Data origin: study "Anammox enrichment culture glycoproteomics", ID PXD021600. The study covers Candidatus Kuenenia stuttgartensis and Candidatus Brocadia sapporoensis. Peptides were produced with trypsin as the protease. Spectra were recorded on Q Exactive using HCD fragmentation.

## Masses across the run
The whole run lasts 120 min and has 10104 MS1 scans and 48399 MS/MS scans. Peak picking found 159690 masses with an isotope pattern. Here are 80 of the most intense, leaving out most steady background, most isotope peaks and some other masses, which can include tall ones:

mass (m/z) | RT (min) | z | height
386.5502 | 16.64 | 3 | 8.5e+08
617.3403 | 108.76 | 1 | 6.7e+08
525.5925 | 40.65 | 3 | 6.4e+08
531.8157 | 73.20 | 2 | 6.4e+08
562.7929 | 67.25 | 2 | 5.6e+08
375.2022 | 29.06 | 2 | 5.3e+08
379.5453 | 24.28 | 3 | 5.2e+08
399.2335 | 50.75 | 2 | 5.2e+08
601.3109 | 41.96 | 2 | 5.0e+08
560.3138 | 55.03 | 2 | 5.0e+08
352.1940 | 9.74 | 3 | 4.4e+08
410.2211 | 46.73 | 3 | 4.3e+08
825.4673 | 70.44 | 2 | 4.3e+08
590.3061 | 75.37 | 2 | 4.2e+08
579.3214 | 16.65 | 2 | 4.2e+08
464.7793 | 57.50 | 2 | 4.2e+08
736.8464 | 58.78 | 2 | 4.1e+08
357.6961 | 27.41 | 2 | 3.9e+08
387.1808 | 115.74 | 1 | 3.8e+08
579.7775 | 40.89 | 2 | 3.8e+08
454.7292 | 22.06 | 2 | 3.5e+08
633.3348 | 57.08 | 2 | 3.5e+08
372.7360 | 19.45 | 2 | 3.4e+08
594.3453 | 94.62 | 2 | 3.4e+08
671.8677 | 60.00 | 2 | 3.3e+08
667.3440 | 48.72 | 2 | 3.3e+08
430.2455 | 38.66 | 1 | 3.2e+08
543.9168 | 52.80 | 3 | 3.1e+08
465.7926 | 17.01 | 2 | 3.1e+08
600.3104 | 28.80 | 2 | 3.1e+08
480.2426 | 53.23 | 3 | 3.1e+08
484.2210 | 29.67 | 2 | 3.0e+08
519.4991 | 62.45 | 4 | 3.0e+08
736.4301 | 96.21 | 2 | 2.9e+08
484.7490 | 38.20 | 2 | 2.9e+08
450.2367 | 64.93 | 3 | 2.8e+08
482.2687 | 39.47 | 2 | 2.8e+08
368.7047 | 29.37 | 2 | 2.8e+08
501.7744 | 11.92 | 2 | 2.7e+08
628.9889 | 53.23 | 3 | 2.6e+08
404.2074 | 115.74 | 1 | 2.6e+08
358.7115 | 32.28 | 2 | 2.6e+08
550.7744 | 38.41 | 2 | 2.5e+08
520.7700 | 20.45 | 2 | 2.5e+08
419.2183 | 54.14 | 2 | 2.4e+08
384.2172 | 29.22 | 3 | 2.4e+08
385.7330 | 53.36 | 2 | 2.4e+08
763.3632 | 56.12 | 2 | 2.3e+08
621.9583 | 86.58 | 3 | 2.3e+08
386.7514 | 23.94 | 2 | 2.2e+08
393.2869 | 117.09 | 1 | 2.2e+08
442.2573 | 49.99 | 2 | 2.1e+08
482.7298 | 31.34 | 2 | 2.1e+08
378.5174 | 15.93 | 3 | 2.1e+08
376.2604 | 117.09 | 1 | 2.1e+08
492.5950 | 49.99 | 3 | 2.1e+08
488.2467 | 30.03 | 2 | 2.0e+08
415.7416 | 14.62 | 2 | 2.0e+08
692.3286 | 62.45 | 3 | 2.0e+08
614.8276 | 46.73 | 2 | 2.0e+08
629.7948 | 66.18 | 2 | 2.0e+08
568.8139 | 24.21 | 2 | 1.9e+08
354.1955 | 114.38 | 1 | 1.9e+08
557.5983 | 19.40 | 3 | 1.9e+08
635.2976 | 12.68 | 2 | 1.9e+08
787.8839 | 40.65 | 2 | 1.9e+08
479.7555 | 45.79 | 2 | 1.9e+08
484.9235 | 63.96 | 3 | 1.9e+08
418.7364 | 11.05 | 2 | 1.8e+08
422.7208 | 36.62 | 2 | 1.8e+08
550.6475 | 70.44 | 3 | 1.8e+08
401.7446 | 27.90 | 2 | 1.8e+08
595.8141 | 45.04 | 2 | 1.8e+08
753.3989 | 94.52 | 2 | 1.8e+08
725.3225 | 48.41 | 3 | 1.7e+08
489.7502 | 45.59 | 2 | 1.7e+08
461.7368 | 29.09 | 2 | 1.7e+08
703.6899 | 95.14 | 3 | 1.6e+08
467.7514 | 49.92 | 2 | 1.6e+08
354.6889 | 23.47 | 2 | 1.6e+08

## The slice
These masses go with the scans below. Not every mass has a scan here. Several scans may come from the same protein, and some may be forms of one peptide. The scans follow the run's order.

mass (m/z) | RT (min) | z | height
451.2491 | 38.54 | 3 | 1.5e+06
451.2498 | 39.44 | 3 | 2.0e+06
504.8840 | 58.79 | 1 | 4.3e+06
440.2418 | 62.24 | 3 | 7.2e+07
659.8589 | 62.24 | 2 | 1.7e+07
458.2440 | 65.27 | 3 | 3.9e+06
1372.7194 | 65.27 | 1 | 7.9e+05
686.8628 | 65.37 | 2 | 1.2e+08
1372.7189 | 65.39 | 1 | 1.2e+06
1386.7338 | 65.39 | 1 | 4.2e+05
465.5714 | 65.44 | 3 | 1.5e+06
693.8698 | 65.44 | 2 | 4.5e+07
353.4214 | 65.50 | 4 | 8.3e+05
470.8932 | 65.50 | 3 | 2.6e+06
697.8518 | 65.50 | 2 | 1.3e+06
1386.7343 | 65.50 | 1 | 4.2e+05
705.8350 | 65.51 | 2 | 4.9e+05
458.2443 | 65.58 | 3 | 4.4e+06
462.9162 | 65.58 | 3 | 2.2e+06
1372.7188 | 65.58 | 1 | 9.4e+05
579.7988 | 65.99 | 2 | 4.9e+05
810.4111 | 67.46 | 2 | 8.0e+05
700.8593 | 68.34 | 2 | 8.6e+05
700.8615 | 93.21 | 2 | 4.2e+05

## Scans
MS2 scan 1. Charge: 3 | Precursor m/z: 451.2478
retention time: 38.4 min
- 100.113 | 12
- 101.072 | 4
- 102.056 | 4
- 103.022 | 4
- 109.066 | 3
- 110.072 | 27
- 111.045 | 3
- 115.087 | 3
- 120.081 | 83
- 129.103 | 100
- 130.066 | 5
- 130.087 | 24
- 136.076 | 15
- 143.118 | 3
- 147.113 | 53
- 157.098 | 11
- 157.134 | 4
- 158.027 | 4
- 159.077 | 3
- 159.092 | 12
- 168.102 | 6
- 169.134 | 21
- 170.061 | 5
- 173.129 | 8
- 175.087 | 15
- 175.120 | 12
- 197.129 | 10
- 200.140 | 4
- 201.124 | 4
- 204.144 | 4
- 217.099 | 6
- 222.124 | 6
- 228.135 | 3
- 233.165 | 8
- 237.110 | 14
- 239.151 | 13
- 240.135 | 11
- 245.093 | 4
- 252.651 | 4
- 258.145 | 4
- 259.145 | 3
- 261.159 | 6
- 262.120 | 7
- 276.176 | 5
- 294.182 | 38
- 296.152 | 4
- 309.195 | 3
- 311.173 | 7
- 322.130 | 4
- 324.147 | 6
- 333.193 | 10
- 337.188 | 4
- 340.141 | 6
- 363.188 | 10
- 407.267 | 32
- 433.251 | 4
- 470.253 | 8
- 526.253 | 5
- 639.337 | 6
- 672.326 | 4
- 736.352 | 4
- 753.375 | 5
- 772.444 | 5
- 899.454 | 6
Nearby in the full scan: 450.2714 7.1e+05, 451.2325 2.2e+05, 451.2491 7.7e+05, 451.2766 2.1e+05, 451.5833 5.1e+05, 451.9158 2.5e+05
Peaks accounted for: 129.10 y1-H2O | 147.11 y1 | 110.07 Imm-H | 130.09 y1-NH3 | 239.15 b2-H2O | 159.09 Imm-W | 240.14 b2-NH3 | 333.19 y2 | 470.25 y3 | 311.17 PVN internal | 899.45 y6 | 672.33 y4 | 101.07 a1 | 337.19 b3-NH3
Best hit: QKPVNLW(+15.99)HWK
Estimated confidence: 75%
Next best: another sequence or form (confidence 25%)
Source protein: Nitrite oxidoreductase subunit C (nrxC, Q1PZD4, Kuenenia stuttgartiensis), if the peptide is right

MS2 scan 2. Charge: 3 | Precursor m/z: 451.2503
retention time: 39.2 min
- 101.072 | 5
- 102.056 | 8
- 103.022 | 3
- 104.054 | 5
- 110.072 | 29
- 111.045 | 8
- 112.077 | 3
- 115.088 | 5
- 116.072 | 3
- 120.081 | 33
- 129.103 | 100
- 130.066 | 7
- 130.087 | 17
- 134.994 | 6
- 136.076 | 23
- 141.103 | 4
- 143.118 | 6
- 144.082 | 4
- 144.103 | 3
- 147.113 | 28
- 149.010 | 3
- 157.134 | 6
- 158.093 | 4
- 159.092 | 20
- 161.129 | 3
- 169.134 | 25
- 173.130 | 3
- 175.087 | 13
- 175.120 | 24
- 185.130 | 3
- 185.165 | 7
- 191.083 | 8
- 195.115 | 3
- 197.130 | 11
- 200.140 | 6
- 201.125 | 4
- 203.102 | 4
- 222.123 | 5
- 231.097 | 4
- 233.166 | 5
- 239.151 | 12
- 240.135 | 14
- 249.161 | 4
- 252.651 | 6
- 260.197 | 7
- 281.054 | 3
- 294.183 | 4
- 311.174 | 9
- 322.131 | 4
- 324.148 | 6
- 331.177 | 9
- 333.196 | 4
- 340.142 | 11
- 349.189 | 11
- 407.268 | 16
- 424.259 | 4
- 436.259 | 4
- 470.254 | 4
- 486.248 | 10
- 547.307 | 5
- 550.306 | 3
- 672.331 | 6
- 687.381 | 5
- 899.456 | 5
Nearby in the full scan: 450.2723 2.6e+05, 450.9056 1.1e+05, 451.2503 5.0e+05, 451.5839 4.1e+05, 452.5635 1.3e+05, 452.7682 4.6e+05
Peaks accounted for: 129.10 y1-H2O | 110.07 Imm-H | 147.11 y1 | 159.09 Imm-W | 130.09 y1-NH3 | 240.14 b2-NH3 | 239.15 b2-H2O | 349.19 y2 | 486.25 y3 | 331.18 y2-H2O | 311.17 PVN internal | 672.33 y4 | 101.07 a1 | 899.46 y6 | 436.26 b4-NH3 | 424.26 PVNL internal | 550.31 b5-NH3
Best hit: QKPVNLWHW(+15.99)K
Estimated confidence: 75%
Next best: another sequence or form (confidence 25%)
Source protein: Nitrite oxidoreductase subunit C (nrxC, Q1PZD4, Kuenenia stuttgartiensis), if the peptide is right

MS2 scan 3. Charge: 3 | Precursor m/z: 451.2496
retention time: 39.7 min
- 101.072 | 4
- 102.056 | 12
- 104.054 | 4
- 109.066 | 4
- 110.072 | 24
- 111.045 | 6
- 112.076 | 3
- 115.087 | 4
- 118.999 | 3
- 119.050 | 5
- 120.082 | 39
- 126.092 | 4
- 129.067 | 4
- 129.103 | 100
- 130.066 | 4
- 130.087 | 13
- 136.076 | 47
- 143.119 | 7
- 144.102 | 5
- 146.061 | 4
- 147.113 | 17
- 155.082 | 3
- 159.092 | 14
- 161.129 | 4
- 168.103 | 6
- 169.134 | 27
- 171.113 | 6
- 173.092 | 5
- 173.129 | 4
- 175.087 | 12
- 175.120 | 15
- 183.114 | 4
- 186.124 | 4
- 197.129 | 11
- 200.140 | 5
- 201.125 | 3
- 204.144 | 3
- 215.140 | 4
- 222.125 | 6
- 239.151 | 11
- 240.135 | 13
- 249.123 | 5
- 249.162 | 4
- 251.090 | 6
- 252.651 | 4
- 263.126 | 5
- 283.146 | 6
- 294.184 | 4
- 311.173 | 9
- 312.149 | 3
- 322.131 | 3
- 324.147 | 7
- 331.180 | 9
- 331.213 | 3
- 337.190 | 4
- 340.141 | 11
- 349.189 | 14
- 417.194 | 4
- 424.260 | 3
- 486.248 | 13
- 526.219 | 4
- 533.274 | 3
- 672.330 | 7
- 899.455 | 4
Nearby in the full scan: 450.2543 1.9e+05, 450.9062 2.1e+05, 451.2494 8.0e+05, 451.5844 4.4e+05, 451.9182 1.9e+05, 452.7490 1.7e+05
Peaks accounted for: 129.10 y1-H2O | 110.07 Imm-H | 147.11 y1 | 159.09 Imm-W | 349.19 y2 | 486.25 y3 | 240.14 b2-NH3 | 130.09 y1-NH3 | 239.15 b2-H2O | 331.18 y2-H2O | 311.17 PVN internal | 672.33 y4 | 899.46 y6 | 101.07 a1 | 526.22 WHW(+15.99) internal | 337.19 b3-NH3 | 424.26 PVNL internal
Best hit: QKPVNLWHW(+15.99)K
Estimated confidence: 75%
Next best: another sequence or form (confidence 25%)
Source protein: Nitrite oxidoreductase subunit C (nrxC, Q1PZD4, Kuenenia stuttgartiensis), if the peptide is right

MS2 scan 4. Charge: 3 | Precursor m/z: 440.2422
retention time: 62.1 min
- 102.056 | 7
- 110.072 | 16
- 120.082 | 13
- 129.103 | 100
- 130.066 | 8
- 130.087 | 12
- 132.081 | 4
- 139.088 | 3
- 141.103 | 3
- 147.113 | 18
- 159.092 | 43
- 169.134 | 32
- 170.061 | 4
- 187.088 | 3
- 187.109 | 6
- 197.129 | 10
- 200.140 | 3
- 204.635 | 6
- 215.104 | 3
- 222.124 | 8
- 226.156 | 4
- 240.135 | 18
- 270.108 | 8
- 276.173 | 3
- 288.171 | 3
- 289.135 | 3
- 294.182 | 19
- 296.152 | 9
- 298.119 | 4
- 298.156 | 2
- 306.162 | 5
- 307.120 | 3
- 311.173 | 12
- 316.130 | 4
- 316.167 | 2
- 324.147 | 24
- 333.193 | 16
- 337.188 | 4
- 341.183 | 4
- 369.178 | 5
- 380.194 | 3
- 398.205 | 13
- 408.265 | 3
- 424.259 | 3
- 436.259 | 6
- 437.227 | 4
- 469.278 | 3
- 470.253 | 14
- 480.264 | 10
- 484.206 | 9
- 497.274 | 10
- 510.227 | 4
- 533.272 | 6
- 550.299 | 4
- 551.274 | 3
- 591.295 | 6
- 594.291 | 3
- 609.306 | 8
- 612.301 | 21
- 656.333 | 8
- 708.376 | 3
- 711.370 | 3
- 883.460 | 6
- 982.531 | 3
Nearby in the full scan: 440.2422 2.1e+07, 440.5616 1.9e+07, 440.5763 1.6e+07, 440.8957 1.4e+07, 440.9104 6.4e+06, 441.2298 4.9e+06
Peaks accounted for: 129.10 y1-H2O | 159.09 Imm-W | 240.14 b2 | 147.11 y1 | 333.19 y2 | 110.07 Imm-H | 470.25 y3 | 311.17 PVN internal | 130.09 y1-NH3 | 222.12 b2-H2O | 656.33 y4 | 883.46 y6 | 436.26 b4 | 533.27 b5-NH3 | 337.19 b3 | 550.30 b5 | 510.23 WHW internal | 551.27 NLWH internal | 982.53 y7 | 424.26 PVNL internal | 408.27 a4 | 316.17 y2-NH3
Best hit: (-17.03)-QKPVNLWHWK
Estimated confidence: 99%
Source protein: Nitrite oxidoreductase subunit C (nrxC, Q1PZD4, Kuenenia stuttgartiensis)
Probably co-isolated: KPGDVDVEWFK [z=3] - 226.16 b2 | 294.18 y2 | 398.21 b4 | 480.26 y3 | 497.27 b5 | 609.31 y4 | 612.30 b6 | 708.38 y5 | 711.37 b7

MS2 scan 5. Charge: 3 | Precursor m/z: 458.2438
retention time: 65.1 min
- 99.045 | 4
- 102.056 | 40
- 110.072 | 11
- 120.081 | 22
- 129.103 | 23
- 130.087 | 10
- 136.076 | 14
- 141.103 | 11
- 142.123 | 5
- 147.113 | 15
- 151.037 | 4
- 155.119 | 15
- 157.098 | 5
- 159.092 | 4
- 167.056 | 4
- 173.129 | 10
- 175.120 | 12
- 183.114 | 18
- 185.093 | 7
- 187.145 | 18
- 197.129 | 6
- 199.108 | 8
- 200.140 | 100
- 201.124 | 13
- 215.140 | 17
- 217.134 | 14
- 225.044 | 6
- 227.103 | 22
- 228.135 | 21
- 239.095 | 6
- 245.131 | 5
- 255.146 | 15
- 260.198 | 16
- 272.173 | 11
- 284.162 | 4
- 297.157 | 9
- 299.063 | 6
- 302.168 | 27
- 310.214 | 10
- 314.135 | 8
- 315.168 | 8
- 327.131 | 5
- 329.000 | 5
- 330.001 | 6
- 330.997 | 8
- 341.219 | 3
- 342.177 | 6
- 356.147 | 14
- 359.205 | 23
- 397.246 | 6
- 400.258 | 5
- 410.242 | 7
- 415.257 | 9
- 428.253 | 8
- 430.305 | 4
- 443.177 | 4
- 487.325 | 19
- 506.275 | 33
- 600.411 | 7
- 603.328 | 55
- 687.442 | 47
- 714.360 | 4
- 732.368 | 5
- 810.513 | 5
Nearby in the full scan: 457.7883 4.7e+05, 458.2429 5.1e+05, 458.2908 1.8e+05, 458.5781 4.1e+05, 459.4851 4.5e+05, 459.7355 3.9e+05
Peaks accounted for: 603.33 y5 | 102.06 Imm-E | 506.28 y4 | 302.17 y5^2 | 359.21 y3 | 120.08 Imm-F | 187.15 a2 | 215.14 b2 | 255.15 y2-NH3 | 356.15 PEE internal | 175.12 y1 | 272.17 y2 | 310.21 b3-H2O | 415.26 b4 | 314.14 SPE internal | 197.13 b2-H2O | 397.25 b4-H2O | 342.18 y3-NH3 | 732.37 y6 | 245.13 y4-NH3^2 | 714.36 y6-H2O | 443.18 SPEE internal
Best hit: ITISPEEPFSPR
Estimated confidence: 99%
Source protein: Nitrite oxidoreductase subunit C (nrxC, Q1PZD4, Kuenenia stuttgartiensis)
Probably co-isolated: NISIGGLLK [z=2] - 147.11 y1 | 228.14 b2 | 260.20 y2 | 315.17 b3 | 428.25 b4 | 430.31 y4 | 487.33 y5 | 600.41 y6 | 687.44 y7

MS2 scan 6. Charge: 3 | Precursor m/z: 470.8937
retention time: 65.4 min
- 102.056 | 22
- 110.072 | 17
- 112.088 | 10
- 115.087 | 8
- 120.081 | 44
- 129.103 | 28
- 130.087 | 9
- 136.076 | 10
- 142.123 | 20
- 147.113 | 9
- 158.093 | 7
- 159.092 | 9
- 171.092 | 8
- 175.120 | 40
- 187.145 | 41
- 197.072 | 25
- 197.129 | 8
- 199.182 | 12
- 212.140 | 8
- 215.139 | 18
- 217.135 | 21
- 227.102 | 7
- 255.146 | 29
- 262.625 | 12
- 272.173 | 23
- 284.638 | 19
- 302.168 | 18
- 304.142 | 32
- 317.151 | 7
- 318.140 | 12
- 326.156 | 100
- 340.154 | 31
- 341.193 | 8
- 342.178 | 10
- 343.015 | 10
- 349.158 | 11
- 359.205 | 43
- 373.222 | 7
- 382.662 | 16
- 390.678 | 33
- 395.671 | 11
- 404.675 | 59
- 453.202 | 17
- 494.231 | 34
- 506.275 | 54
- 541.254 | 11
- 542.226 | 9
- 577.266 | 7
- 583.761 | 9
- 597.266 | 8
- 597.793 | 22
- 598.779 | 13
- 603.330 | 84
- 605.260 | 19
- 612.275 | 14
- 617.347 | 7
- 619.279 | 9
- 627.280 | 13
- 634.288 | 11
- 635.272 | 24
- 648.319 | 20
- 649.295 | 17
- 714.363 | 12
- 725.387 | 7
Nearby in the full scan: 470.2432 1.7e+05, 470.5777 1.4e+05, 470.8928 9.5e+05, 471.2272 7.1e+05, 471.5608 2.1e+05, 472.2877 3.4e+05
Compared with scan 5, the neutral mass is about 37.95 Da heavier. Shared peaks include that scan's b2, y1, y2, y3, y4, y5 and y5^2.
Peaks accounted for: 603.33 y5 | 506.28 y4 | 120.08 Imm-F | 359.21 y3 | 187.15 a2 | 175.12 y1 | 255.15 y2-NH3 | 272.17 y2 | 102.06 Imm-E | 302.17 y5^2 | 215.14 b2 | 649.30 y11^2 | 714.36 y6-H2O | 342.18 y3-NH3 | 112.09 Imm-R-NH3 | 542.23 y9^2 | 341.19 y3-H2O | 197.13 b2-H2O | 158.09 y1-NH3
Best hit: ITISPEEPFSPR plus a calcium ion in place of two protons (+37.947 Da), site not determined
Estimated confidence: 90%
Source protein: Nitrite oxidoreductase subunit C (nrxC, Q1PZD4, Kuenenia stuttgartiensis)

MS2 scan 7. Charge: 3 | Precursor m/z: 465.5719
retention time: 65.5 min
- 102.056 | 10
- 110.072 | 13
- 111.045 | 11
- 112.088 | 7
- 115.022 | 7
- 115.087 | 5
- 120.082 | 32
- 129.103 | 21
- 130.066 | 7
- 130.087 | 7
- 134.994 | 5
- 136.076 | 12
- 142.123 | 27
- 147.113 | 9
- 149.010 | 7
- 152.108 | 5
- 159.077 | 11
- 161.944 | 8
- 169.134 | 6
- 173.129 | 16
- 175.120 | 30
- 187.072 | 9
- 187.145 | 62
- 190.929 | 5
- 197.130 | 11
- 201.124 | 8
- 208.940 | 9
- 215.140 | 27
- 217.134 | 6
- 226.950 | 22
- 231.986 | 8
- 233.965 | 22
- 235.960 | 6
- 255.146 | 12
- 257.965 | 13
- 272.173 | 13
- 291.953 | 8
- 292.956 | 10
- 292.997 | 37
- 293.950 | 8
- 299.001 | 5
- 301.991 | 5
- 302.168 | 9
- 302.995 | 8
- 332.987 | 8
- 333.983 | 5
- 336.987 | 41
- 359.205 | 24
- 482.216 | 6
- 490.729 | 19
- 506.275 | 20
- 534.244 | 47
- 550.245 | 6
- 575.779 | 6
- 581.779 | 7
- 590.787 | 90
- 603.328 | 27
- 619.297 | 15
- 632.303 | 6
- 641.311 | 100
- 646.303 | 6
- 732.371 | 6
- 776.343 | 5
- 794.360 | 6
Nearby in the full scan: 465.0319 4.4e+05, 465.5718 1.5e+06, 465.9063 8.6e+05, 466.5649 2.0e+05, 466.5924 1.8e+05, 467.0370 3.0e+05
Against scan 5, the neutral mass is about 21.98 Da heavier. The peaks in common include scan 5's b2, y1, y2, y3, y4, y5, y5^2 and y6.
Peaks accounted for: 641.31 y11^2 | 590.79 y10^2 | 187.15 a2 | 534.24 y9^2 | 120.08 Imm-F | 175.12 y1 | 215.14 b2 | 603.33 y5 | 359.21 y3 | 506.28 y4 | 490.73 y8^2 | 173.13 IS-CO internal | 272.17 y2 | 255.15 y2-NH3 | 197.13 b2-H2O | 102.06 Imm-E | 302.17 y5^2 | 201.12 IS internal | 581.78 y10-H2O^2 | 112.09 Imm-R-NH3 | 482.22 y8-NH3^2 | 732.37 y6 | 632.30 y11-H2O^2
Best hit: ITISPEEPFSPR and a sodium ion in place of a proton (+21.982 Da), position not fixed by the fragments
Estimated confidence: 90%
Source protein: Nitrite oxidoreductase subunit C (nrxC, Q1PZD4, Kuenenia stuttgartiensis)

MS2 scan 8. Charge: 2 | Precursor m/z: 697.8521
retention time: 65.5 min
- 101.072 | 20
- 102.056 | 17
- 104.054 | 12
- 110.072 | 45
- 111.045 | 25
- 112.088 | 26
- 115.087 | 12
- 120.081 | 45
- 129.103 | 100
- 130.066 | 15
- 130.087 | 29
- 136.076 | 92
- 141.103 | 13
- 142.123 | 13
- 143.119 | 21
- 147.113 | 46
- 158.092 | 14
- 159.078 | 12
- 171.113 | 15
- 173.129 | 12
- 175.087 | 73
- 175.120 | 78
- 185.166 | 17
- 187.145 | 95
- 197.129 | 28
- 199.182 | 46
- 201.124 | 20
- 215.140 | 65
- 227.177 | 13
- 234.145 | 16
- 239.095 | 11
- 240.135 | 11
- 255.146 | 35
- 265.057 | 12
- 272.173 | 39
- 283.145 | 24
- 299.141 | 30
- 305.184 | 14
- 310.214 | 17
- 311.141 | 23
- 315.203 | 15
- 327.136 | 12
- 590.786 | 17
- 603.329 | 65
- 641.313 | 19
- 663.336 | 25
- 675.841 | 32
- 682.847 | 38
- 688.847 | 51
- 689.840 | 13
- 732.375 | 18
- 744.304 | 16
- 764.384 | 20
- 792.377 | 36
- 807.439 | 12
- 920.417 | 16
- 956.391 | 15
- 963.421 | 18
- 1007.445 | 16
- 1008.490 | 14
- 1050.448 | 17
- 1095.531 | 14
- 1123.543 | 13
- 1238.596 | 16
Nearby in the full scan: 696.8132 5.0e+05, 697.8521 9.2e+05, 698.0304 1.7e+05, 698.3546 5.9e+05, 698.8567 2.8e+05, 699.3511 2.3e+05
Same neutral mass as scan 7, at another charge and at about the same time. Recurring here: that scan's b2, y1, y2, y5, y6, y10^2 and y11^2.
Peaks accounted for: 187.15 a2 | 175.12 y1 | 603.33 y5 | 215.14 b2 | 688.85 prec-H2O^2 | 120.08 Imm-F | 272.17 y2 | 792.38 b7 | 255.15 y2-NH3 | 197.13 b2-H2O | 112.09 Imm-R-NH3 | 663.34 b6 | 764.38 a7 | 641.31 y11^2 | 732.38 y6 | 963.42 y8-NH3 | 310.21 b3-H2O | 590.79 y10^2 | 102.06 Imm-E | 1050.45 y9-NH3 | 158.09 y1-NH3 | 1095.53 a10 | 1123.54 b10
Best hit: ITISPEEPFSPR + a sodium ion in place of a proton (+21.982 Da) (site open)
Estimated confidence: 90%
Source protein: Nitrite oxidoreductase subunit C (nrxC, Q1PZD4, Kuenenia stuttgartiensis)

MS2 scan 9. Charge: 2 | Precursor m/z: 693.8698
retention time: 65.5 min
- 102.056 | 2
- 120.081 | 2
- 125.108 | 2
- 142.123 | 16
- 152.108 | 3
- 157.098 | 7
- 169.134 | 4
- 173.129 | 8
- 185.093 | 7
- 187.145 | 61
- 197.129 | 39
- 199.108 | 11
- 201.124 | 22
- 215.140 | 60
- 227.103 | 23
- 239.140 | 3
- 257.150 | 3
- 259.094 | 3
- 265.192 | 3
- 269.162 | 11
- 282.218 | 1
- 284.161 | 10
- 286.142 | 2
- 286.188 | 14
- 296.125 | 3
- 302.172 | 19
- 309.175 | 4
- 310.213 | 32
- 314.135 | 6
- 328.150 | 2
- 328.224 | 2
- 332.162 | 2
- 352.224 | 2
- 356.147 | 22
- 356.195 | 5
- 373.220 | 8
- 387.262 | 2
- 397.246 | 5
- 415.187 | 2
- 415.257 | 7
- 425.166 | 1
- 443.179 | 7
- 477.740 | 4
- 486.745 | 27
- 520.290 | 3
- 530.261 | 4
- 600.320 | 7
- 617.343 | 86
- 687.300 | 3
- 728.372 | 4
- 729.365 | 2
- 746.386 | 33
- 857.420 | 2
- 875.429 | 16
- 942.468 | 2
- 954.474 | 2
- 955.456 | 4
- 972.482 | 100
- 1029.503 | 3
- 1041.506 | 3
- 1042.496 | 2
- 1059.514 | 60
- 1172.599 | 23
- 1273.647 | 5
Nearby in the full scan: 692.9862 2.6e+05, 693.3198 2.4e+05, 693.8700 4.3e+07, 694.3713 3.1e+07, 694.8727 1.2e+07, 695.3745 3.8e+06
Relative to scan 5, the neutral mass is about 14.02 Da heavier. The peaks in common include scan 5's b2 and b4. Moved by the same mass: that scan's y2 to 286.19, y3 to 373.22, y4 to 520.29, y5 to 617.34, y6 to 746.39.
Peaks accounted for: 972.48 y8 | 617.34 y5 | 187.15 a2 | 1059.51 y9 | 215.14 b2 | 197.13 b2-H2O | 746.39 y6 | 310.21 b3-H2O | 486.75 y8^2 | 1172.60 y10 | 227.10 PE internal | 201.12 IS internal | 356.15 PEE internal | 302.17 TIS internal | 875.43 y7 | 286.19 y2 | 269.16 y2-NH3 | 199.11 PE-CO internal | 284.16 TIS-H2O internal | 173.13 IS-CO internal | 373.22 y3 | 185.09 SP internal | 157.10 SP-CO internal | 415.26 b4 | 600.32 y5-NH3 | 443.18 SPEE internal | 314.14 SPE internal | 1273.65 y11 | 397.25 b4-H2O | 356.20 y3-NH3 | 530.26 y9^2 | 955.46 y8-NH3 | 477.74 y8-H2O^2 | 728.37 y6-H2O | 296.13 SPE-H2O internal | 687.30 PEEPFS internal | 520.29 y4 | 1041.51 y9-H2O | 259.09 EE internal | 1042.50 y9-NH3 | 332.16 PFS internal | 328.22 b3 | 857.42 y7-H2O | 729.37 y6-NH3 | 102.06 Imm-E | 120.08 Imm-F | 954.47 y8-H2O | 387.26 a4
Best hit: ITISPEEPFSPR(+14.02)
Estimated confidence: 90%
Source protein: Nitrite oxidoreductase subunit C (nrxC, Q1PZD4, Kuenenia stuttgartiensis)

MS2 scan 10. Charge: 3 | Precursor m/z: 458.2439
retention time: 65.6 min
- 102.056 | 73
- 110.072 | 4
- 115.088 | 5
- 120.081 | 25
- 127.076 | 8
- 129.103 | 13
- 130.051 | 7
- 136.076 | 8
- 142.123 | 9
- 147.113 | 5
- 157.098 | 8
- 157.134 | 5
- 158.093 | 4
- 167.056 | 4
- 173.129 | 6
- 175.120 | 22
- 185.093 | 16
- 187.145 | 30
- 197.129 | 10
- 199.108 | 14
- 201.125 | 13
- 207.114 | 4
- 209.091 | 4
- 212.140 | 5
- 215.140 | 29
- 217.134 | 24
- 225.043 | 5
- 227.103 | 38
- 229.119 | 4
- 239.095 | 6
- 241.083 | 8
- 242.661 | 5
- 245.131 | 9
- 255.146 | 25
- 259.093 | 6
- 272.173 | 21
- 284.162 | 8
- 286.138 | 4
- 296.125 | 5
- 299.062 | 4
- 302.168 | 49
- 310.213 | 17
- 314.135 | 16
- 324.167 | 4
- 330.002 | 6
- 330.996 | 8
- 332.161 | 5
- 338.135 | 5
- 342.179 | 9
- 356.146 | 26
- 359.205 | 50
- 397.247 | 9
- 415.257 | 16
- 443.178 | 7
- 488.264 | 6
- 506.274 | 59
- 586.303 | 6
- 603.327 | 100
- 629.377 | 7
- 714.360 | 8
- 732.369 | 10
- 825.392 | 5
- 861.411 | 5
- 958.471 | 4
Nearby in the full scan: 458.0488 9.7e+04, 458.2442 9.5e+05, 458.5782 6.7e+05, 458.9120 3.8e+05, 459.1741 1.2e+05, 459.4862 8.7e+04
The same precursor as scan 5 and at about the same time. The peaks in common include scan 5's b4, y1, y2, y3, y4, y5, y5^2 and y6.
Peaks accounted for: 603.33 y5 | 102.06 Imm-E | 506.27 y4 | 359.21 y3 | 302.17 y5^2 | 227.10 PE internal | 187.15 a2 | 215.14 b2 | 356.15 PEE internal | 255.15 y2-NH3 | 120.08 Imm-F | 175.12 y1 | 272.17 y2 | 310.21 b3-H2O | 415.26 b4 | 185.09 SP internal | 314.14 SPE internal | 199.11 PE-CO internal | 201.13 IS internal | 732.37 y6 | 197.13 b2-H2O | 397.25 b4-H2O | 245.13 y4-NH3^2 | 342.18 y3-NH3 | 157.10 SP-CO internal | 714.36 y6-H2O | 241.08 EE-H2O internal | 443.18 SPEE internal | 586.30 y5-NH3 | 488.26 y4-H2O | 259.09 EE internal | 173.13 IS-CO internal | 338.14 PEE-H2O internal | 332.16 PFS internal | 296.13 SPE-H2O internal | 861.41 y7 | 209.09 PE-H2O internal | 958.47 y8 | 158.09 y1-NH3
Best hit: ITISPEEPFSPR
Estimated confidence: 99%
Source protein: Nitrite oxidoreductase subunit C (nrxC, Q1PZD4, Kuenenia stuttgartiensis)

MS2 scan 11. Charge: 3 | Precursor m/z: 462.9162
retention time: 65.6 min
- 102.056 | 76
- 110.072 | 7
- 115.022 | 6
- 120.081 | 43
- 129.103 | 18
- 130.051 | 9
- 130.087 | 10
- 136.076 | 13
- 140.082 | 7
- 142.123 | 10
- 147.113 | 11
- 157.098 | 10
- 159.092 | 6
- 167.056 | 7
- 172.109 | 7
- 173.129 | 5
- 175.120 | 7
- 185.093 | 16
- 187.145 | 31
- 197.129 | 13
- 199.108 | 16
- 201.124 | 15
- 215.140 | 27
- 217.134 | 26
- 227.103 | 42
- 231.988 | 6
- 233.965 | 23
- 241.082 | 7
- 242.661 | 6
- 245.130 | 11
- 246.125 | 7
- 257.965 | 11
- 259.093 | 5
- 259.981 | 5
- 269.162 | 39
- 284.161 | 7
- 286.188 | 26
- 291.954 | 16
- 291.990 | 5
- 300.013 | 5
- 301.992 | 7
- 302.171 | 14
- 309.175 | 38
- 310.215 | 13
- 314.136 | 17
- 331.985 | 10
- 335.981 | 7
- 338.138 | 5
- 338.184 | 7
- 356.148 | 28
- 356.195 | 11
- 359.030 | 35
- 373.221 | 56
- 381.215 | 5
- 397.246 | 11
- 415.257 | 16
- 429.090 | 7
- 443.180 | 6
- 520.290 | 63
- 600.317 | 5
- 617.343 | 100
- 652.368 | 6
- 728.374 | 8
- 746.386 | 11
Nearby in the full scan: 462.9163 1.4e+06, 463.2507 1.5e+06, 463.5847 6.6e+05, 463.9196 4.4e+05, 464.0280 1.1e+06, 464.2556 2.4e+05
The same neutral mass as scan 9, at another charge and at about the same time. Recurring here: scan 9's b2, b4, y2, y3, y4, y5 and y6.
Peaks accounted for: 617.34 y5 | 102.06 Imm-E | 520.29 y4 | 373.22 y3 | 120.08 Imm-F | 227.10 PE internal | 269.16 y2-NH3 | 309.18 y5^2 | 187.15 a2 | 356.15 PEE internal | 215.14 b2 | 286.19 y2 | 217.13 PF-CO internal | 314.14 SPE internal | 199.11 PE-CO internal | 185.09 SP internal | 415.26 b4 | 201.12 IS internal | 302.17 TIS internal | 197.13 b2-H2O | 310.22 b3-H2O | 356.20 y3-NH3 | 746.39 y6 | 245.13 PF internal | 397.25 b4-H2O | 157.10 SP-CO internal | 728.37 y6-H2O | 284.16 TIS-H2O internal | 241.08 EE-H2O internal | 172.11 y1-NH3 | 443.18 SPEE internal | 600.32 y5-NH3 | 259.09 EE internal | 338.14 PEE-H2O internal | 173.13 IS-CO internal
Best hit: ITISPEEPFSPR(+14.02)
Estimated confidence: 85%
Next best: another sequence or form (confidence 15%)
Source protein: Nitrite oxidoreductase subunit C (nrxC, Q1PZD4, Kuenenia stuttgartiensis)

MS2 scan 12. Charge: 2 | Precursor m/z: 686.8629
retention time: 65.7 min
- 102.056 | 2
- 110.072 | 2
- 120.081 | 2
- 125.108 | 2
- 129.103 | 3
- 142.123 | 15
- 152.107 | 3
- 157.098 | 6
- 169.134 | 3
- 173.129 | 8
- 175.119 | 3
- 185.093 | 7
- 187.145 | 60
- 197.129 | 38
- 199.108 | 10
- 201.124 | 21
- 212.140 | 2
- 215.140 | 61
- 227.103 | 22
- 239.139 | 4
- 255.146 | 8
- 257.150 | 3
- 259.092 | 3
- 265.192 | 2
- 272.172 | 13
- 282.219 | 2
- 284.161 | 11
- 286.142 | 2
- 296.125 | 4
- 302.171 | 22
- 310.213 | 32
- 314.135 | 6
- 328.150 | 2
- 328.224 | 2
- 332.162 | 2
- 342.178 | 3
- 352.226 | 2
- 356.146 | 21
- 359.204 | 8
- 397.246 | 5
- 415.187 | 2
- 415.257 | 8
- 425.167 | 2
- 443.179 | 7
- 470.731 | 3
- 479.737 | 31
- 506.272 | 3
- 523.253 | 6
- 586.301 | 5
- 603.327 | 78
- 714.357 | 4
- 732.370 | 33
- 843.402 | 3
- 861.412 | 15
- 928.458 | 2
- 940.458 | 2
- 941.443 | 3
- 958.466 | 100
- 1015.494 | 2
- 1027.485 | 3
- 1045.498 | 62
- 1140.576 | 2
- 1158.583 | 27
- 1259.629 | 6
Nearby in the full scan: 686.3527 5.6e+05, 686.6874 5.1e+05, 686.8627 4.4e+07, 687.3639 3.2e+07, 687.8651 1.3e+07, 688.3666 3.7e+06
Same neutral mass as scan 10, at another charge and at about the same time. Shared peaks include scan 10's y1, y2, y3, y4, y5, y6, y7 and y8.
Peaks accounted for: 958.47 y8 | 603.33 y5 | 1045.50 y9 | 215.14 b2 | 187.15 a2 | 197.13 b2-H2O | 732.37 y6 | 310.21 b3-H2O | 479.74 y8^2 | 1158.58 y10 | 302.17 TIS internal | 227.10 PE internal | 201.12 IS internal | 356.15 PEE internal | 861.41 y7 | 272.17 y2 | 284.16 TIS-H2O internal | 199.11 PE-CO internal | 173.13 IS-CO internal | 255.15 y2-NH3 | 415.26 b4 | 359.20 y3 | 185.09 SP internal | 443.18 SPEE internal | 314.14 SPE internal | 523.25 y9^2 | 157.10 SP-CO internal | 1259.63 y11 | 586.30 y5-NH3 | 397.25 b4-H2O | 714.36 y6-H2O | 296.13 SPE-H2O internal | 470.73 y8-H2O^2 | 175.12 y1 | 941.44 y8-NH3 | 342.18 y3-NH3 | 1027.49 y9-H2O | 843.40 y7-H2O | 259.09 EE internal | 506.27 y4 | 102.06 Imm-E | 328.22 b3 | 332.16 PFS internal | 120.08 Imm-F | 940.46 y8-H2O | 1140.58 y10-H2O
Best hit: ITISPEEPFSPR
Estimated confidence: 99%
Source protein: Nitrite oxidoreductase subunit C (nrxC, Q1PZD4, Kuenenia stuttgartiensis)

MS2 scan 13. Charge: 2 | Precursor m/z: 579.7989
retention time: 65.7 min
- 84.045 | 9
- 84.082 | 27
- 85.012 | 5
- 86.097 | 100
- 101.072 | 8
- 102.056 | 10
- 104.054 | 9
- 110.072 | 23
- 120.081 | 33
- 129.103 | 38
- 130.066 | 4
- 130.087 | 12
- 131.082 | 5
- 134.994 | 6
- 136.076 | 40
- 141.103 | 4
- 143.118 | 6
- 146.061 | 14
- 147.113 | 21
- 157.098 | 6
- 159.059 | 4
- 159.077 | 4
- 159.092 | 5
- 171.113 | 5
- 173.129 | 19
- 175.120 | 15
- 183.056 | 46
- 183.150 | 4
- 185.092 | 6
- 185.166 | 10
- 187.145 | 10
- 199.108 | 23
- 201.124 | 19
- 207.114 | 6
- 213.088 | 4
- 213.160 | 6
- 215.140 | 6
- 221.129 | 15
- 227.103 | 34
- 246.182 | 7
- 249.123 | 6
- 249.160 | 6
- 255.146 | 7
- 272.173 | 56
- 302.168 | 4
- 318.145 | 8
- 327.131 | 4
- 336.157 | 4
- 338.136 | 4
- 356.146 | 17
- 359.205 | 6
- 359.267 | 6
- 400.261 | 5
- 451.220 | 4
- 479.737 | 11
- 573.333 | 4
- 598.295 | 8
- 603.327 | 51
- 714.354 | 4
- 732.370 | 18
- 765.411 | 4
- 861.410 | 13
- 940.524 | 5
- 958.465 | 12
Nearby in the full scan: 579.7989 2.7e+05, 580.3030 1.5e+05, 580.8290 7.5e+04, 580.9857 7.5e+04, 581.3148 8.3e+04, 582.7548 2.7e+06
Against scan 5, the neutral mass is about 214.13 Da lighter. The peaks in common include that scan's y1, y2, y3, y5, y5^2 and y6. Shifted by that mass: scan 5's b4 to 201.12 (b2 here).
Peaks accounted for: 86.10 Imm-L/I | 272.17 y2 | 603.33 y5 | 227.10 PE internal | 120.08 Imm-F | 199.11 PE-CO internal | 201.12 b2 | 173.13 a2 | 732.37 y6 | 356.15 PEE internal | 175.12 y1 | 861.41 y7 | 958.47 y8 | 479.74 y8^2 | 102.06 Imm-E | 84.05 Imm-E-H2O | 255.15 y2-NH3 | 185.09 SP internal | 157.10 SP-CO internal | 359.21 y3 | 714.35 y6-H2O | 338.14 PEE-H2O internal | 302.17 y5^2
Best hit: ISPEEPFSPR
Estimated confidence: 99%
Source protein: Nitrite oxidoreductase subunit C (nrxC, Q1PZD4, Kuenenia stuttgartiensis)

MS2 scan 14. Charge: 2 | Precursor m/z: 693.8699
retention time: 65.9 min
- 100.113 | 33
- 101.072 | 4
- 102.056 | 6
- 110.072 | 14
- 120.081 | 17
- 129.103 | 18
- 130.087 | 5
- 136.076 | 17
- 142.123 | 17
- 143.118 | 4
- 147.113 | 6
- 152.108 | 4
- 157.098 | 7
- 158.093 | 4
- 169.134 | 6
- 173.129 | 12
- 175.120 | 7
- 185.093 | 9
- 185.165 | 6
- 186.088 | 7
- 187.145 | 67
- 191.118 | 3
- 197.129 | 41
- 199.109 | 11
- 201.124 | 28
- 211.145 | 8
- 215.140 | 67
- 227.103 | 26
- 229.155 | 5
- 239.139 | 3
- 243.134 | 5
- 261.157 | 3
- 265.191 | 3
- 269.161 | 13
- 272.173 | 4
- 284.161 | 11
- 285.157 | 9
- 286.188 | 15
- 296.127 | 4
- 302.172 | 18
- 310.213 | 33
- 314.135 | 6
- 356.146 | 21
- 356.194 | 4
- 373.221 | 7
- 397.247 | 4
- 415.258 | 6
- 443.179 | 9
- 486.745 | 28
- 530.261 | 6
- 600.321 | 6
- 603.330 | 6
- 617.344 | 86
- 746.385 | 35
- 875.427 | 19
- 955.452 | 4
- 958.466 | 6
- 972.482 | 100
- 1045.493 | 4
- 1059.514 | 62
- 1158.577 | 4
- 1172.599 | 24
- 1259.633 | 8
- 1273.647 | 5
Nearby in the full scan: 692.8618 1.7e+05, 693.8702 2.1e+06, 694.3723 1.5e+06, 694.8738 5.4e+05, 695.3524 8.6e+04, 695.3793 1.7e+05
Peaks accounted for: 972.48 y8 | 617.34 y5 | 187.15 a2 | 215.14 b2 | 1059.51 y9 | 197.13 b2-H2O | 746.39 y6 | 310.21 b3-H2O | 486.75 y8^2 | 201.12 IS internal | 227.10 PE internal | 1172.60 y10 | 356.15 PEE internal | 875.43 y7 | 302.17 TIS internal | 120.08 Imm-F | 286.19 y2 | 269.16 y2-NH3 | 173.13 IS-CO internal | 199.11 PE-CO internal | 284.16 TIS-H2O internal | 185.09 SP internal | 443.18 SPEE internal | 373.22 y3 | 157.10 SP-CO internal | 415.26 b4 | 600.32 y5-NH3 | 530.26 y9^2 | 102.06 Imm-E | 314.14 SPE internal | 1273.65 y11 | 356.19 y3-NH3 | 397.25 b4-H2O | 296.13 SPE-H2O internal | 955.45 y8-NH3
Best hit: ITISPEEPFSPR(+14.02)
Estimated confidence: 40%
Next best: another sequence or form (confidence 60%)
Source protein: Nitrite oxidoreductase subunit C (nrxC, Q1PZD4, Kuenenia stuttgartiensis), if the peptide is right

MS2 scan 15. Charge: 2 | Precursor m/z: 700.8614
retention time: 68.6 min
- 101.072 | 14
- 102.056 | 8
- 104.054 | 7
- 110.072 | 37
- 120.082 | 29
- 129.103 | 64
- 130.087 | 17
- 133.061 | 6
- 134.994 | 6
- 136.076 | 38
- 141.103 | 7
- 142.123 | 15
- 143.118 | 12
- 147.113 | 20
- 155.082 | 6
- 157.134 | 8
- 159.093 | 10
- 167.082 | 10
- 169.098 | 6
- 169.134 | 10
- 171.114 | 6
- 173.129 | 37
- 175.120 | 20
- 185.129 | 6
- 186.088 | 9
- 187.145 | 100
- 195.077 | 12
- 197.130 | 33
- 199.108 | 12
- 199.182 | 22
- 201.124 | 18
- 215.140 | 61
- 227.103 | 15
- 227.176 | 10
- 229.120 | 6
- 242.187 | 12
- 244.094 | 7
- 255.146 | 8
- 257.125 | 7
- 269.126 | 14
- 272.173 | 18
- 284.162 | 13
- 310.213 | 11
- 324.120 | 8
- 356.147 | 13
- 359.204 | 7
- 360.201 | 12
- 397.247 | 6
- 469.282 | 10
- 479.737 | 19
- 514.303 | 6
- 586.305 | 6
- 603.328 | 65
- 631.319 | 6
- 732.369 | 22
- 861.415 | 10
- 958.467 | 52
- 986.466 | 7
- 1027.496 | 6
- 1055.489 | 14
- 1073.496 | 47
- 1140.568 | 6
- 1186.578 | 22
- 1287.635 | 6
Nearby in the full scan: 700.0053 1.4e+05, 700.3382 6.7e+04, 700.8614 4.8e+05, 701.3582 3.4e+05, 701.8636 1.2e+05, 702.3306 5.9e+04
Relative to scan 12, the neutral mass is about 28.00 Da heavier. Shared peaks include that scan's y1, y2, y3, y5, y6, y7, y8 and y8^2. Shifted by that mass: that scan's y9 to 1073.50, y10 to 1186.58, y11 to 1287.64.
Peaks accounted for: 187.15 a2 | 603.33 y5 | 215.14 b2 | 958.47 y8 | 1073.50 y9 | 197.13 b2-H2O | 120.08 Imm-F | 732.37 y6 | 1186.58 y10 | 175.12 y1 | 479.74 y8^2 | 272.17 y2 | 201.12 IS(+27.99)-CO internal | 227.10 PE internal | 1055.49 y9-H2O | 356.15 PEE internal | 199.11 PE-CO internal | 310.21 b3-H2O | 861.42 y7 | 102.06 Imm-E | 255.15 y2-NH3 | 359.20 y3 | 1287.64 y11 | 229.12 IS(+27.99) internal | 586.31 y5-NH3
Best hit: ITIS(+27.99)PEEPFSPR
Estimated confidence: 90%
Source protein: Nitrite oxidoreductase subunit C (nrxC, Q1PZD4, Kuenenia stuttgartiensis)

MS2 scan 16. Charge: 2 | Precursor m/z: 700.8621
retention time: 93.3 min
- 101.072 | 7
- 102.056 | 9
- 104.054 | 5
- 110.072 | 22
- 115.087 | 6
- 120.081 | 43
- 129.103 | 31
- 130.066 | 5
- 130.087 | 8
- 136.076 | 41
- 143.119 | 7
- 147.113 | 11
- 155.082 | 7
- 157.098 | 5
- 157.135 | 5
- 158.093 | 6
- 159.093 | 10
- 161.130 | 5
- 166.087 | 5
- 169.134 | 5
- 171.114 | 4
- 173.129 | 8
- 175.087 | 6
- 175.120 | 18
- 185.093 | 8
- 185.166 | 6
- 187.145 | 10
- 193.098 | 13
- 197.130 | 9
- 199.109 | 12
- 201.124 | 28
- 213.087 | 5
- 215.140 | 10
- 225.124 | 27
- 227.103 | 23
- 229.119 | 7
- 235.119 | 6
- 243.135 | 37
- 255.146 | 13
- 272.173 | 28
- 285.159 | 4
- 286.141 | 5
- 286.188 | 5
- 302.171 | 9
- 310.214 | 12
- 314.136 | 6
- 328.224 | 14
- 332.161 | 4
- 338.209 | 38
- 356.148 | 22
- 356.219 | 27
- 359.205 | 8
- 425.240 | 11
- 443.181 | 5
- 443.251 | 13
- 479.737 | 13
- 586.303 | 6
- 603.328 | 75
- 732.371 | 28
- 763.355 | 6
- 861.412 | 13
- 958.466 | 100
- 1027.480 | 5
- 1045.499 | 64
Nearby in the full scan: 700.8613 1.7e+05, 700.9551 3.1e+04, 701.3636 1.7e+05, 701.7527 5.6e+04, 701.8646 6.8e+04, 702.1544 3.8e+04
The same precursor as scan 15, but 25 min later. A modification may sit on another residue here, which would move the fragments between the two sites. The peaks in common include that scan's y1, y2, y3, y5, y6, y7, y8 and y8^2.
Peaks accounted for: 958.47 y8 | 603.33 y5 | 1045.50 y9 | 120.08 Imm-F | 338.21 b3-H2O | 243.14 b2 | 732.37 y6 | 272.17 y2 | 201.12 IS internal | 225.12 b2-H2O | 356.22 b3 | 227.10 PE internal | 356.15 PEE internal | 175.12 y1 | 328.22 a3 | 443.25 b4 | 861.41 y7 | 479.74 y8^2 | 255.15 y2-NH3 | 199.11 PE-CO internal | 425.24 b4-H2O | 215.14 a2 | 102.06 Imm-E | 302.17 TIS internal | 185.09 SP internal | 359.21 y3 | 173.13 IS-CO internal | 314.14 SPE internal | 158.09 y1-NH3 | 586.30 y5-NH3 | 443.18 SPEE internal | 157.10 SP-CO internal | 1027.48 y9-H2O | 332.16 PFS internal
Best hit: (+27.99)-ITISPEEPFSPR
Estimated confidence: 80%
Next best: IT(+27.99)ISPEEPFSPR (confidence 10%); another sequence or form (confidence 10%)
Source protein: Nitrite oxidoreductase subunit C (nrxC, Q1PZD4, Kuenenia stuttgartiensis)

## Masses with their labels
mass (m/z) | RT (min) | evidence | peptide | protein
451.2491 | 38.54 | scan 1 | QKPVNLW(+15.99)HWK (uncertain) | nrxC, if the peptide is right
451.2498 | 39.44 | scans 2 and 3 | QKPVNLWHW(+15.99)K (uncertain) | nrxC, if the peptide is right
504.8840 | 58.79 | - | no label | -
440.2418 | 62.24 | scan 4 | (-17.03)-QKPVNLWHWK | nrxC
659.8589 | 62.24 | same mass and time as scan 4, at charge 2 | (-17.03)-QKPVNLWHWK | nrxC
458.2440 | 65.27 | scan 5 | ITISPEEPFSPR | nrxC
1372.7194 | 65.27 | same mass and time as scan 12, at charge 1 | ITISPEEPFSPR | nrxC
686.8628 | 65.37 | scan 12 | ITISPEEPFSPR | nrxC
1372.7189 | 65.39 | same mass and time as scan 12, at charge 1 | ITISPEEPFSPR | nrxC
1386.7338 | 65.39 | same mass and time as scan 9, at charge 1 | ITISPEEPFSPR(+14.02) | nrxC
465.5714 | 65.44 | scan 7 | ITISPEEPFSPR with a sodium ion in place of a proton (+21.982 Da) (unlocalised) | nrxC
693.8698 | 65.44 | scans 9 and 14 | ITISPEEPFSPR(+14.02) | nrxC
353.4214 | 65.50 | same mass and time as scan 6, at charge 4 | ITISPEEPFSPR with a calcium ion in place of two protons (+37.947 Da) (unlocalised) | nrxC
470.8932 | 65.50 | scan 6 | ITISPEEPFSPR + a calcium ion in place of two protons (+37.947 Da) (site open) | nrxC
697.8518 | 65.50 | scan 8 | ITISPEEPFSPR and a sodium ion in place of a proton (+21.982 Da), position not fixed by the fragments | nrxC
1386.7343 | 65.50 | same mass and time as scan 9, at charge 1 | ITISPEEPFSPR(+14.02) | nrxC
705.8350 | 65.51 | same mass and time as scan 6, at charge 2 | ITISPEEPFSPR and a calcium ion in place of two protons (+37.947 Da), position not fixed by the fragments | nrxC
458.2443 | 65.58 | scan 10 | ITISPEEPFSPR | nrxC
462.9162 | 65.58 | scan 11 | ITISPEEPFSPR(+14.02) | nrxC
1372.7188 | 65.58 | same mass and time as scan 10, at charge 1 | ITISPEEPFSPR | nrxC
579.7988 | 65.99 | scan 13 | ISPEEPFSPR | nrxC
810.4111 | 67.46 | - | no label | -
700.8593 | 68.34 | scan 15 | ITIS(+27.99)PEEPFSPR | nrxC
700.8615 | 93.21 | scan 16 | (+27.99)-ITISPEEPFSPR (site uncertain) | nrxC

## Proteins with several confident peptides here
- Scans 4, 5, 6, 7, 8, 9, 10, 11, 12, 13, 15 and 16: 3 peptides of Nitrite oxidoreductase subunit C (nrxC, Q1PZD4, Kuenenia stuttgartiensis). These scans cover residues 143-154 and 159-168 of its 322 residues. Scans 1, 2, 3 and 14 may belong here too.